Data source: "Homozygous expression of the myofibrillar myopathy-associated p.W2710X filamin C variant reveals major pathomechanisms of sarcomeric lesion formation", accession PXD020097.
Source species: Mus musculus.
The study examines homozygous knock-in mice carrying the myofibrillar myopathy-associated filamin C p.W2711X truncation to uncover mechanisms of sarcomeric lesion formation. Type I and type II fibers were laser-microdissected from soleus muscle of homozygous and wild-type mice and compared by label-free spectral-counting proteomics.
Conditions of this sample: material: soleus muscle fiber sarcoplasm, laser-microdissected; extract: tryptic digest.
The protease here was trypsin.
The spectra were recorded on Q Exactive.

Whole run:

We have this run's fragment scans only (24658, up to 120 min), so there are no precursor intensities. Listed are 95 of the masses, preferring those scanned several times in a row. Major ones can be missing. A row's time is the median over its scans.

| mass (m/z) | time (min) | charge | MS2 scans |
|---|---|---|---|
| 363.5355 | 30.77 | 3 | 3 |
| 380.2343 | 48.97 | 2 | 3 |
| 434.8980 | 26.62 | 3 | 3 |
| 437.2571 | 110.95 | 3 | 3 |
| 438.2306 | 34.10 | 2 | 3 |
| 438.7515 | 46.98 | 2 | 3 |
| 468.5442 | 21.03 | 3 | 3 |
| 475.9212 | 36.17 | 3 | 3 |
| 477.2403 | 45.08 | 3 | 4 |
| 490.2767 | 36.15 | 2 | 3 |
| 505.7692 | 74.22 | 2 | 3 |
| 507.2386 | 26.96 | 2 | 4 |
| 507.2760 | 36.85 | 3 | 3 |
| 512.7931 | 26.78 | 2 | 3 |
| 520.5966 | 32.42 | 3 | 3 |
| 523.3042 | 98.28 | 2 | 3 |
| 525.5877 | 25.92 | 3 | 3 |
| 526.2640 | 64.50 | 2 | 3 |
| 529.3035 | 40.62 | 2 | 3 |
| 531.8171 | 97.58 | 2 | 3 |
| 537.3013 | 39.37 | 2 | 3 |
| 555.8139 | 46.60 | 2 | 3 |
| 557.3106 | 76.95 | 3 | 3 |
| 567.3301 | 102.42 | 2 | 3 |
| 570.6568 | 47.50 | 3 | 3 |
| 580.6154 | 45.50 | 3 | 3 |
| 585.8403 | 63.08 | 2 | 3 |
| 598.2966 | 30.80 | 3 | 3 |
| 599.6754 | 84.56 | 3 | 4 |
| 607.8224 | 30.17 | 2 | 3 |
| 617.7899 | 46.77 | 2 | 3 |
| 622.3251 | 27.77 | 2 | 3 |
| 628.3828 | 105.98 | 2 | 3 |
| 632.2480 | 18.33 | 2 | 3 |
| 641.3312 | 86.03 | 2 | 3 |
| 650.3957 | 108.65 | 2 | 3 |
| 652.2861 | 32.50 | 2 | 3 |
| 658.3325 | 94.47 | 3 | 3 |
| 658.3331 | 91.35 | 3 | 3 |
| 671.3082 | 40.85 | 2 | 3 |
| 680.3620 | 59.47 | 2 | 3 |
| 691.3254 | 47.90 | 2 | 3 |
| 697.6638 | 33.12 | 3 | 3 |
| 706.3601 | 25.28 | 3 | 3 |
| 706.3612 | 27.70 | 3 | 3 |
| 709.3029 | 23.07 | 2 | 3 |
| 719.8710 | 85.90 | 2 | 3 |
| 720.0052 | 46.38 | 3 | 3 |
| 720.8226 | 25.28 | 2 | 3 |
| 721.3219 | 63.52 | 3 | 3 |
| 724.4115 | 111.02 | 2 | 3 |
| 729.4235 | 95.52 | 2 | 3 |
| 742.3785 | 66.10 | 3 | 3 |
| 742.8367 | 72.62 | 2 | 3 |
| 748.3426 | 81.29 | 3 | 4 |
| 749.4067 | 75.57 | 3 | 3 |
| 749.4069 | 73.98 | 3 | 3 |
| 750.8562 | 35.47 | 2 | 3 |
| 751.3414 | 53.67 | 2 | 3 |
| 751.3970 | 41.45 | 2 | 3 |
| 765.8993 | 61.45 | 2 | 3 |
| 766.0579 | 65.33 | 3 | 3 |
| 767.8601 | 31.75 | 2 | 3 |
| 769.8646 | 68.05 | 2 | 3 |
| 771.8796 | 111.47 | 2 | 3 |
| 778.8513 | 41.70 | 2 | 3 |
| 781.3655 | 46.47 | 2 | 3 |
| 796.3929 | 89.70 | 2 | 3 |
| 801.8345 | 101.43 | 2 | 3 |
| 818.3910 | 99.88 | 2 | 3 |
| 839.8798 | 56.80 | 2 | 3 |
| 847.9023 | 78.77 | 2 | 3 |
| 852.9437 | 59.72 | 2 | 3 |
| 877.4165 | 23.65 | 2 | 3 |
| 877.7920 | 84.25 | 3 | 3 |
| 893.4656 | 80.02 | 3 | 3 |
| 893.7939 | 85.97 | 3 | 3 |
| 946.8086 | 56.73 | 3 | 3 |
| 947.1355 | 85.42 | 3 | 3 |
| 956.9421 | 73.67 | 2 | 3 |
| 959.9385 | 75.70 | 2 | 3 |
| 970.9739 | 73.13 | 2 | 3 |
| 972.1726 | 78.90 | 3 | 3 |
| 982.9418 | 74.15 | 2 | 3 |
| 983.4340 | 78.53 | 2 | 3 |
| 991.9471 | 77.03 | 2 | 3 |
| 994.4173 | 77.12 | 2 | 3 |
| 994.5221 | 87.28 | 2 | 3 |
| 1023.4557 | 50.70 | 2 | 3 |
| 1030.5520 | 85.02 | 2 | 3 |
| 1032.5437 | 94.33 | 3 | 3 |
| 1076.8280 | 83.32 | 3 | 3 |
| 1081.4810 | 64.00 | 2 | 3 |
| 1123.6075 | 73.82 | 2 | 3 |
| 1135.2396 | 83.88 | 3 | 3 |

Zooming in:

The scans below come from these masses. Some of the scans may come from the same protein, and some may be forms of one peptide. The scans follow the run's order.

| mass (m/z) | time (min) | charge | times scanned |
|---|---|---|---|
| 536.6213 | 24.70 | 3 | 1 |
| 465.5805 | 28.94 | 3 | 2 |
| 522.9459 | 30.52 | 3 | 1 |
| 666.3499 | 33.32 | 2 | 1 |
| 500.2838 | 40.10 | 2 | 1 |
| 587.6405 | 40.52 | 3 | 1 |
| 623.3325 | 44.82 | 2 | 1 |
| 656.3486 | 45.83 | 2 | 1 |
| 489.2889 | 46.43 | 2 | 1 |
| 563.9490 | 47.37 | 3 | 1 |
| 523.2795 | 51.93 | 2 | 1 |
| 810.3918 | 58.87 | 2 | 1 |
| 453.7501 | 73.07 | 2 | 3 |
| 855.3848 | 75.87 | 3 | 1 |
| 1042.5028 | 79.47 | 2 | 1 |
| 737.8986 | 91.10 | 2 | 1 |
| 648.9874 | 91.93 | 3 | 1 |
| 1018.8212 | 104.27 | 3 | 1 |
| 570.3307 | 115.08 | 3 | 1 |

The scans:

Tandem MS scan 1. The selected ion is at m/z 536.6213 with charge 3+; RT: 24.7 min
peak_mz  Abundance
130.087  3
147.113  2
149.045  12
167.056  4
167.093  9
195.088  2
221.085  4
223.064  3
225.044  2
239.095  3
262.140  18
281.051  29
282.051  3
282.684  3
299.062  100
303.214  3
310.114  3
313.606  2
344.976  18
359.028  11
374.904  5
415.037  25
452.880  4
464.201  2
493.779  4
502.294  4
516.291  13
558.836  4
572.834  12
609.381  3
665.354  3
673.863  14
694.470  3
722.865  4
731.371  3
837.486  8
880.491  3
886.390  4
Ions assigned: 147.113 (y1 +K) | 262.140 (y2 +D) | 464.201 (y4 +SD) | 886.390 (y7 +DH(cam)L) | 609.381 (b5) | 837.486 (b7 +ID) | 516.291 (b8^2+ +H(cam)) | 572.834 (b9^2+ +L) | 673.863 (b11^2+ +SD) | 731.371 (b12^2+ +D) | 130.087 (y1-NH3) | 665.354 (b11-NH3^2+) | 722.865 (b12-NH3^2+)
Peptide candidates:
#1 RKPLNIDH(cam)LSDDK	0.75

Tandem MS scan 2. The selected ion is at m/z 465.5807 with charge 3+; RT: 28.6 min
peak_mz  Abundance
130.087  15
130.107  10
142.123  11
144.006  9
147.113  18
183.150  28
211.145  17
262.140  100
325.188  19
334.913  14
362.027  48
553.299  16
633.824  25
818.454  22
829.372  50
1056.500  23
Ions assigned: 147.113 (y1 +K) | 262.140 (y2 +D) | 829.372 (y7) | 1056.500 (y9 +NI) | 633.824 (y11^2+ +PL) | 818.454 (b7) | 130.087 (y1-NH3) | 183.150 (int. PL-CO) | 211.145 (int. PL) | 325.188 (int. PLN) | 553.299 (int. PLNID)
Peptide candidates:
#1 KPLNIDHLSDDK	0.99

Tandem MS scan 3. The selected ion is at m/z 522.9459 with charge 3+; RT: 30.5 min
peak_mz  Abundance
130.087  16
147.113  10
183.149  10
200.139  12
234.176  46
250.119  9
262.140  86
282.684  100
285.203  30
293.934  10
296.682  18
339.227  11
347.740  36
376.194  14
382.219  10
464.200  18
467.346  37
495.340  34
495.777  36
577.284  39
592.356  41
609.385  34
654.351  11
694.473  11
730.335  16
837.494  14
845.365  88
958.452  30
Ions assigned: 147.113 (y1 +K) | 262.140 (y2 +D) | 464.200 (y4 +SD) | 577.284 (y5 +L) | 730.335 (y6 +H(ox)) | 845.365 (y7 +D) | 958.452 (y8 +I) | 285.203 (b2 +RK) | 495.340 (b4 +PL) | 609.385 (b5 +N) | 837.494 (b7 +ID) | 495.777 (b8^2+ +H(ox)) | 130.087 (y1-NH3) | 592.356 (b5-NH3) | 296.682 (b5-NH3^2+) | 467.346 (a4)
Peptide candidates:
#1 RKPLNIDH(ox)LSDDK	0.90

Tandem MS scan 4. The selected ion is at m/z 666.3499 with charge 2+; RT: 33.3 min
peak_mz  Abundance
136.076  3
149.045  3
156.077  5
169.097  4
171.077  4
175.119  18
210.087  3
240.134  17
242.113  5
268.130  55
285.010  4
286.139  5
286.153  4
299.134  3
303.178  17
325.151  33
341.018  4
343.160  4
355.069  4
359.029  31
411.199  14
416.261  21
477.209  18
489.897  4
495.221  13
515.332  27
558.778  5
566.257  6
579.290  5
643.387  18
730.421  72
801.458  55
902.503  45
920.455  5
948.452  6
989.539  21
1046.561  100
Ions assigned: 175.119 (y1 +R) | 303.178 (y2 +Q) | 416.261 (y3 +L) | 515.332 (y4 +V) | 643.387 (y5 +Q) | 730.421 (y6 +S) | 801.458 (y7 +A) | 902.503 (y8 +T) | 989.539 (y9 +S) | 1046.561 (y10 +G) | 286.139 (b2 +EK(fo)) | 343.160 (b3 +G) | 579.290 (b11^2+) | 286.153 (y2-NH3) | 268.130 (b2-H2O) | 325.151 (b3-H2O)
Peptide candidates:
#1 EK(fo)GSTASQVLQR	0.85

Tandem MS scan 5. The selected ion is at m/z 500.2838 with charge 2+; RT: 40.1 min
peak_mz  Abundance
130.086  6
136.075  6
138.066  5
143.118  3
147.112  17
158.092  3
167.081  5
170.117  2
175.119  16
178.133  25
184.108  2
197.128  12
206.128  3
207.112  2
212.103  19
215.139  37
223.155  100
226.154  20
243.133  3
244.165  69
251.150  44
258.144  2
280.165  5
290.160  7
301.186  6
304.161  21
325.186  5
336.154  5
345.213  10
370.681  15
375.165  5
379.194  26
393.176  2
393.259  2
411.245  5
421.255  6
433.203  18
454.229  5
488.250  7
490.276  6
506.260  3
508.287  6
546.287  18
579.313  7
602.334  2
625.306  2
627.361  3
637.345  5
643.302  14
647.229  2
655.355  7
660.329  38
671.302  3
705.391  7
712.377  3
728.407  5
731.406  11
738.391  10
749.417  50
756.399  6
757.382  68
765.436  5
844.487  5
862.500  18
Ions assigned: 147.112 (y1 +K) | 244.165 (y2 +P) | 345.213 (y3 +T) | 579.313 (y5 +SF) | 290.160 (y5^2+) | 749.417 (y7 +GI) | 862.500 (y8 +I) | 251.150 (b2 +HI) | 421.255 (b4 +GI) | 508.287 (b5 +S) | 655.355 (b6 +F) | 756.399 (b7 +T) | 130.086 (y1-NH3) | 226.154 (y2-H2O) | 731.406 (y7-H2O) | 844.487 (y8-H2O) | 490.276 (b5-H2O) | 637.345 (b6-H2O) | 738.391 (b7-H2O) | 223.155 (a2) | 393.259 (a4) | 627.361 (a6) | 728.407 (a7) | 258.144 (int. GIS) | 336.154 (int. SFT)
Peptide candidates:
#1 HIGISFTPK	0.99

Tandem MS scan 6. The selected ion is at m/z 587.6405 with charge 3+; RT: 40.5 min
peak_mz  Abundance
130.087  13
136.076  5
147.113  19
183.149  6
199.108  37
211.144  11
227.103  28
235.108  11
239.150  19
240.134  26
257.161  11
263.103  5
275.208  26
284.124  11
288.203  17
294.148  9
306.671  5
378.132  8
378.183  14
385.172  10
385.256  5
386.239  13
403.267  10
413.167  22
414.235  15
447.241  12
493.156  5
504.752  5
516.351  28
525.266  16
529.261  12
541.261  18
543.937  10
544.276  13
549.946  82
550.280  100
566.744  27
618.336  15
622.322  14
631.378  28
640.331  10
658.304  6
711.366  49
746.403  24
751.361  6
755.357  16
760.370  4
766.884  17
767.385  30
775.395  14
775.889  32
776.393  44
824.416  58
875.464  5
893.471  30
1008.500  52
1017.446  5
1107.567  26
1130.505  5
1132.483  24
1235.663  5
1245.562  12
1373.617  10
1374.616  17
Ions assigned: 147.113 (y1 +K) | 275.208 (y2 +K) | 403.267 (y3 +Q) | 516.351 (y4 +I) | 631.378 (y5 +D) | 746.403 (y6 +D) | 893.471 (y7 +F) | 447.241 (y7^2+) | 1008.500 (y8 +D) | 504.752 (y8^2+) | 1107.567 (y9 +V) | 1235.663 (y10 +K) | 618.336 (y10^2+) | 711.366 (y12^2+ +GE) | 775.889 (y13^2+ +E) | 824.416 (y14^2+ +P) | 549.946 (y14^3+) | 211.144 (b2 +IP) | 1245.562 (b11) | 130.087 (y1-NH3) | 385.256 (y3-H2O) | 386.239 (y3-NH3) | 875.464 (y7-H2O) | 766.884 (y13-H2O^2+) | 183.149 (a2) | 199.108 (int. PE-CO) | 227.103 (int. PE) | 235.108 (int. DF-CO) | 257.161 (int. QK) | 263.103 (int. DF) | 284.124 (int. PEG) | 378.132 (int. DFD) | 413.167 (int. PEGE) | 414.235 (int. GEKV) | 493.156 (int. DFDD) | 541.261 (int. PEGEK) | 640.331 (int. PEGEKV) | 550.280 (y14^3+ isotope) | 767.385 (y13-H2O^2+ isotope) | 776.393 (y13^2+ isotope)
Peptide candidates:
#1 IPEGEKVDFDDIQKK	0.99

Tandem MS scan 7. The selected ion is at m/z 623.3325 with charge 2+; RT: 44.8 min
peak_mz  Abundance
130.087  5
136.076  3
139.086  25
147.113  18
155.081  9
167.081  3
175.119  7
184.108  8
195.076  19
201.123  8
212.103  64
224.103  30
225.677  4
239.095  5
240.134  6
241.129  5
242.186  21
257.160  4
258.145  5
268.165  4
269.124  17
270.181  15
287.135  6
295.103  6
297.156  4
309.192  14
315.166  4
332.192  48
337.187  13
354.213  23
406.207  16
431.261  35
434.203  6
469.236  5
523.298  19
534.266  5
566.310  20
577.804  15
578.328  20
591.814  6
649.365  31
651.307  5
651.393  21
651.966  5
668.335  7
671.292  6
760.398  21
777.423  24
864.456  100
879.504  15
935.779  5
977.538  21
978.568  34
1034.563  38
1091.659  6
Ions assigned: 147.113 (y1 +K) | 332.192 (y3 +GQ) | 431.261 (y4 +V) | 578.328 (y5 +F) | 649.365 (y6 +A) | 777.423 (y7 +Q) | 864.456 (y8 +S) | 977.538 (y9 +L) | 1034.563 (y10 +G) | 566.310 (y11^2+ +P) | 212.103 (b2 +(cam)-GP) | 269.124 (b3 +G) | 469.236 (b5 +LS) | 668.335 (b7 +QA) | 130.087 (y1-NH3) | 257.160 (y2-H2O) | 258.145 (y2-NH3) | 315.166 (y3-NH3) | 760.398 (y7-NH3) | 651.307 (b7-NH3) | 184.108 (a2) | 241.129 (a3) | 155.081 (int. PG) | 201.123 (int. LS) | 268.165 (int. PGL) | 287.135 (int. SQA) | 434.203 (int. SQAF)
Peptide candidates:
#1 (cam)-GPGLSQAFVGQK	0.70

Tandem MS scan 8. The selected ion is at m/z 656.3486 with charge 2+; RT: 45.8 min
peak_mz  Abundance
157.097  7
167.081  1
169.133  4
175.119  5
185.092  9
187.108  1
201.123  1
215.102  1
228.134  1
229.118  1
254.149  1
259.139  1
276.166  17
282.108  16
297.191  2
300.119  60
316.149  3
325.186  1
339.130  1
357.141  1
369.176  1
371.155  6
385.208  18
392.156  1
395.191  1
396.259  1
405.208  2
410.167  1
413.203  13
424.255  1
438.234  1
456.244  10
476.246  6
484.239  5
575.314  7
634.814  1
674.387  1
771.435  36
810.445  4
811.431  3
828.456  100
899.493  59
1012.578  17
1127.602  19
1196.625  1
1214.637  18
Ions assigned: -
Peptide candidates: no peptide assigned

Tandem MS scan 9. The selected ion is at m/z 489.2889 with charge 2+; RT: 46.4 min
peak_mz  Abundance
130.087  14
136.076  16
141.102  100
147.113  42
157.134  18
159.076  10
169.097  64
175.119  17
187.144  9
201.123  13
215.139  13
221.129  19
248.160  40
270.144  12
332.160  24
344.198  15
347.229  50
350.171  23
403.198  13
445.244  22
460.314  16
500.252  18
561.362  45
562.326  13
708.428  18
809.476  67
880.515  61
Ions assigned: 147.113 (y1 +K) | 248.160 (y2 +T) | 347.229 (y3 +V) | 460.314 (y4 +I) | 561.362 (y5 +T) | 708.428 (y6 +F) | 809.476 (y7 +T) | 880.515 (y8 +A) | 169.097 (b2 +PA) | 270.144 (b3 +T) | 130.087 (y1-NH3) | 500.252 (b5-H2O) | 141.102 (a2) | 187.144 (int. TI-CO) | 201.123 (int. VT) | 215.139 (int. TI) | 332.160 (int. TFT-H2O) | 350.171 (int. TFT)
Peptide candidates:
#1 PATFTIVTK	0.99

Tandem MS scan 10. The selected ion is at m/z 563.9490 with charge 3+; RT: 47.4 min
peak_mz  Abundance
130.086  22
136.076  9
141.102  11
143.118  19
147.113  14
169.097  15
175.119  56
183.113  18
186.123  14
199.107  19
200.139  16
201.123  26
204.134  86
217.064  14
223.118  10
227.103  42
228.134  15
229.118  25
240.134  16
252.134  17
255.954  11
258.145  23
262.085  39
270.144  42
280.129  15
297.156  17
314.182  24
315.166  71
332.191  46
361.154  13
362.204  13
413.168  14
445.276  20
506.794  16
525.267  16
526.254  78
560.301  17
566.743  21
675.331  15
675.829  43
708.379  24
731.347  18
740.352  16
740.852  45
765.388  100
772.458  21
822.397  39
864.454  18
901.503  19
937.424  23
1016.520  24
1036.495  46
Ions assigned: -
Peptide candidates: unknown

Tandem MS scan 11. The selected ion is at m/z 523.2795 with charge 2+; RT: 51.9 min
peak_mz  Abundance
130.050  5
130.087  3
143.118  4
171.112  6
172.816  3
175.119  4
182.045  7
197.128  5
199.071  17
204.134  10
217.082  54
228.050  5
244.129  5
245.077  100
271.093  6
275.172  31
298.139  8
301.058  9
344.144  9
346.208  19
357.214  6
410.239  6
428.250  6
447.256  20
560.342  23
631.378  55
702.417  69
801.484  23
Ions assigned: 204.134 (y2 +GK) | 702.417 (y7) | 801.484 (y8 +V) | 245.077 (b2 +ED) | 344.144 (b3 +V) | 130.087 (y1-NH3) | 217.082 (a2) | 244.129 (int. VSG) | 357.214 (int. LVSG)
Peptide candidates:
#1 EDVQALVSGK	0.35

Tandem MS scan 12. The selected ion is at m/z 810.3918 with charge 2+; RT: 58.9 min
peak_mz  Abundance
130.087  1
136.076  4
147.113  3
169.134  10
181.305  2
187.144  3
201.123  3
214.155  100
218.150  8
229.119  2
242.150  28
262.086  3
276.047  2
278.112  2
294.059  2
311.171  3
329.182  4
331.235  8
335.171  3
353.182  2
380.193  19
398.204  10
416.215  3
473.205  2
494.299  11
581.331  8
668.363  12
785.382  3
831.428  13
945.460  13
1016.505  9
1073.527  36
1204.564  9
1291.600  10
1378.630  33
Ions assigned: 147.113 (y1 +K) | 218.150 (y2 +A) | 331.235 (y3 +L) | 494.299 (y4 +Y) | 581.331 (y5 +S) | 668.363 (y6 +S) | 831.428 (y7 +Y) | 945.460 (y8 +N) | 1016.505 (y9 +A) | 1073.527 (y10 +G) | 1204.564 (y11 +M) | 1291.600 (y12 +S) | 1378.630 (y13 +S) | 242.150 (b2 +(cam)-AL) | 329.182 (b3 +S) | 416.215 (b4 +S) | 130.087 (y1-NH3) | 201.123 (y2-NH3) | 311.171 (b3-H2O) | 398.204 (b4-H2O) | 214.155 (a2) | 278.112 (int. NY) | 136.076 (immonium Y)
Peptide candidates:
#1 (cam)-ALSSMGANYSSYLAK	0.65

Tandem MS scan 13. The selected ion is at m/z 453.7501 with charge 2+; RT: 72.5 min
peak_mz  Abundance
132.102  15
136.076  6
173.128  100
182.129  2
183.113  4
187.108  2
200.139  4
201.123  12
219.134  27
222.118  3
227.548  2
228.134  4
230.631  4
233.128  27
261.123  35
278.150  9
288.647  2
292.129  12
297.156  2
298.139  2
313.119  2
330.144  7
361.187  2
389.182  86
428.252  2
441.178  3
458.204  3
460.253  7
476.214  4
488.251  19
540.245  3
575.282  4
Ions assigned: -
Peptide candidates: no reliable match

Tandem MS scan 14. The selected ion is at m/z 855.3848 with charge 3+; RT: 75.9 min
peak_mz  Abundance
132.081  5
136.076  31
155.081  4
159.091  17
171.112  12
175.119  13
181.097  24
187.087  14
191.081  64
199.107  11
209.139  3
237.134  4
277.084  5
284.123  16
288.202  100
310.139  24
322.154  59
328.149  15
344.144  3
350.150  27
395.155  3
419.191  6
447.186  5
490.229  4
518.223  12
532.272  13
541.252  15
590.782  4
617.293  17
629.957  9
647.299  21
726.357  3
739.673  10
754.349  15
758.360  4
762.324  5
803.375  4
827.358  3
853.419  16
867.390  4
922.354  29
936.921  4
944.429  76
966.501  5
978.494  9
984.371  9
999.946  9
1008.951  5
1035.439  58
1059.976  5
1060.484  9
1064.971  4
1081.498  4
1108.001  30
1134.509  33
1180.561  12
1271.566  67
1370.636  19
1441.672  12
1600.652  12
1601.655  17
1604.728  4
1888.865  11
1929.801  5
Ions assigned: 175.119 (y1 +R) | 288.202 (y2 +I) | 532.272 (y4 +ED) | 647.299 (y5 +D) | 762.324 (y6 +D) | 922.354 (y7 +C(cam)) | 1035.439 (y8 +I) | 518.223 (y8^2+) | 1134.509 (y9 +V) | 1271.566 (y10 +H) | 1370.636 (y11 +V) | 1441.672 (y12 +A) | 1604.728 (y13 +Y) | 867.390 (y14^2+ +E) | 944.429 (y16^2+ +PG) | 1008.951 (y17^2+ +E) | 1108.001 (y19^2+ +PT) | 350.150 (b2 +YW) | 999.946 (y17-H2O^2+) | 322.154 (a2) | 155.081 (int. PG) | 171.112 (int. AV) | 181.097 (int. PT-H2O) | 199.107 (int. PT) | 209.139 (int. VH-CO) | 237.134 (int. VH) | 284.123 (int. EPG) | 310.139 (int. PTE-H2O) | 328.149 (int. PTE) | 447.186 (int. PGEY) | 617.293 (int. PGEYAV) | 136.076 (immonium Y) | 159.091 (immonium W)
Peptide candidates:
#1 YWPTEPGEYAVHVIC(cam)DDEDIR	0.99

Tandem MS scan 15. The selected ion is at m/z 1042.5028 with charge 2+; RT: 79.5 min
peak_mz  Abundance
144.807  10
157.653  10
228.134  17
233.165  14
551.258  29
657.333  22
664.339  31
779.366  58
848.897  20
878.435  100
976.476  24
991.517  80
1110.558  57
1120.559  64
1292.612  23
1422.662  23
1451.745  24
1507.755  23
Ions assigned: -
Peptide candidates: unidentified

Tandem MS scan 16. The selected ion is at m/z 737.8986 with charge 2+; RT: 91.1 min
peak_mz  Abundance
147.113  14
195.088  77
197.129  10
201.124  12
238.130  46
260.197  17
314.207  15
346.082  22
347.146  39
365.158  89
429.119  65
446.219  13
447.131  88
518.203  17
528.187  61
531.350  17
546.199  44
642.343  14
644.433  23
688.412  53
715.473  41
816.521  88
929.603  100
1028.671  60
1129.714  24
Ions assigned: 147.113 (y1 +K) | 260.197 (y2 +L) | 531.350 (y5 +GTI) | 644.433 (y6 +L) | 715.473 (y7 +A) | 816.521 (y8 +T) | 929.603 (y9 +L) | 1028.671 (y10 +V) | 1129.714 (y11 +T) | 195.088 (b2 +HG) | 346.082 (b3 +C(triox)) | 447.131 (b4 +T) | 546.199 (b5 +V) | 429.119 (b4-H2O) | 528.187 (b5-H2O) | 518.203 (a5) | 201.124 (int. TV) | 314.207 (int. TVL)
Peptide candidates:
#1 HGC(triox)TVLTALGTILK	0.90

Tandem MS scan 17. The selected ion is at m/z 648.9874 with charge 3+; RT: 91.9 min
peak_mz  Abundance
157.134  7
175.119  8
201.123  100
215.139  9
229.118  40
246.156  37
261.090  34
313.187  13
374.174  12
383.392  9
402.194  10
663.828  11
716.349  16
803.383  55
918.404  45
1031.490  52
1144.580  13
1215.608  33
Ions assigned: 175.119 (y1 +R) | 246.156 (y2 +A) | 716.349 (y5 +H(cam)FE) | 803.383 (y6 +S) | 402.194 (y6^2+) | 918.404 (y7 +D) | 1031.490 (y8 +I) | 1144.580 (y9 +L) | 1215.608 (y10 +A) | 229.118 (b2 +DL) | 663.828 (y11-NH3^2+) | 201.123 (a2) | 261.090 (int. ME) | 313.187 (int. LQA) | 374.174 (int. LME)
Peptide candidates:
#1 DLMELQALIDSH(cam)FEAR	0.60
#2 DLMELQALIDSHFE(cam)AR	0.15
Same sequence; the site is what is uncertain.

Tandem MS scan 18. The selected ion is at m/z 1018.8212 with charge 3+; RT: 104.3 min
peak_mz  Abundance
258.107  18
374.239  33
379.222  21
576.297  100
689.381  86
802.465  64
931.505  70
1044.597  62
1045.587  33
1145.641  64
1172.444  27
Ions assigned: 374.239 (y4) | 576.297 (y6 +SD) | 689.381 (y7 +L) | 802.465 (y8 +I) | 931.505 (y9 +E) | 1044.597 (y10 +I) | 1145.641 (y11 +T) | 258.107 (b3 +AGE)
Peptide candidates:
#1 AGEAATFTVDC(cam)SEAGEAELTIEILSDAGVK	0.90

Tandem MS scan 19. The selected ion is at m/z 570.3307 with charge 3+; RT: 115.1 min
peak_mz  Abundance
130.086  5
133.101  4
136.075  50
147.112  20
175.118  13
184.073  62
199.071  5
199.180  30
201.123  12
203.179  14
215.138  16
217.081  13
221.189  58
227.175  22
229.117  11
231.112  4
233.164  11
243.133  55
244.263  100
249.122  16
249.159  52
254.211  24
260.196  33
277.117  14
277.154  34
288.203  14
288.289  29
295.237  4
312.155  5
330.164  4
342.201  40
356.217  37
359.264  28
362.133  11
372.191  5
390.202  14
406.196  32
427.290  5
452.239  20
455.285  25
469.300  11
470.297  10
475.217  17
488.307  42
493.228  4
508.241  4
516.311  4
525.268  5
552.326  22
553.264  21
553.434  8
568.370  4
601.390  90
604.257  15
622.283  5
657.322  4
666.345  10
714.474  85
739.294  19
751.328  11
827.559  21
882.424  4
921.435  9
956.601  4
Ions assigned: 147.112 (y1 +K) | 260.196 (y2 +L) | 359.264 (y3 +V) | 488.307 (y4 +E) | 601.390 (y5 +I) | 714.474 (y6 +I) | 827.559 (y7 +I) | 956.601 (y8 +E) | 277.154 (b2 +YL) | 406.196 (b3 +E) | 553.264 (b4 +F) | 666.345 (b5 +I) | 882.424 (b7 +SE) | 130.086 (y1-NH3) | 470.297 (y4-H2O) | 249.159 (a2) | 525.268 (a4) | 312.155 (int. ISE-H2O) | 330.164 (int. ISE) | 342.201 (int. IEV) | 356.217 (int. EII) | 372.191 (int. LEF-H2O) | 390.202 (int. LEF) | 455.285 (int. IIEV) | 469.300 (int. EIII) | 136.075 (immonium Y)
Peptide candidates:
#1 YLEFISEIIIEVLK	0.99

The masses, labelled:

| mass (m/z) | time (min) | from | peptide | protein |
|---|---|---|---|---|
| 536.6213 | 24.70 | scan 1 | RKPLNIDH(cam)LSDDK (uncertain) | Tnnt3, if the peptide is right |
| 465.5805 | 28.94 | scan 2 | KPLNIDHLSDDK | Tnnt3 |
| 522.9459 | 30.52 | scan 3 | RKPLNIDH(ox)LSDDK | Tnnt3 |
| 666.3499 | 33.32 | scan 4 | EK(fo)GSTASQVLQR | Slc25a3 |
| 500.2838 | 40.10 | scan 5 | HIGISFTPK | Flnc |
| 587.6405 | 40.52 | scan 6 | IPEGEKVDFDDIQKK | Tnnt3 |
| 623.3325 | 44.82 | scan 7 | (cam)-GPGLSQAFVGQK (uncertain) | Flnc, if the peptide is right |
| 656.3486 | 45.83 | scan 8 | unlabelled | - |
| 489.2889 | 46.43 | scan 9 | PATFTIVTK | Flnc |
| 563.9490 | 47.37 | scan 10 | unlabelled | - |
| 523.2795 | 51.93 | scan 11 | EDVQALVSGK (only a guess) | Psmd11, if the peptide is right |
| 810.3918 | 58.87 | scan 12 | (cam)-ALSSMGANYSSYLAK (uncertain) | Tnnt3, if the peptide is right |
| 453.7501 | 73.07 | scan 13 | unlabelled | - |
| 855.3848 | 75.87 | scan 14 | YWPTEPGEYAVHVIC(cam)DDEDIR | Flnc |
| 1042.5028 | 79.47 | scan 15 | unlabelled | - |
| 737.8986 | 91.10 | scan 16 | HGC(triox)TVLTALGTILK | Mb |
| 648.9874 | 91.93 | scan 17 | DLMELQALIDSH(cam)FEAR (uncertain) | Tnnt3, if the peptide is right |
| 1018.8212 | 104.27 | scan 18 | AGEAATFTVDC(cam)SEAGEAELTIEILSDAGVK | Flnc |
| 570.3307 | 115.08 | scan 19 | YLEFISEIIIEVLK | Mb |

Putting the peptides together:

- Scans 2, 3 and 6: 3 peptides of Troponin T, fast skeletal muscle (Tnnt3, Q9QZ47). These scans cover residues 62-76 and 197-209 of its 272 residues. Scans 1, 12 and 17 may belong here too.
- Scans 5, 9, 14 and 18: 4 peptides of Filamin-C (Flnc, Q8VHX6). These scans cover residues 631-651, 1171-1200, 1878-1886 and 2001-2009 of its 2726 residues. Scan 7 may belong here too.
- Scans 16 and 19: 2 peptides of Myoglobin (Mb, P04247). These scans cover residues 65-78 and 104-117 of its 154 residues.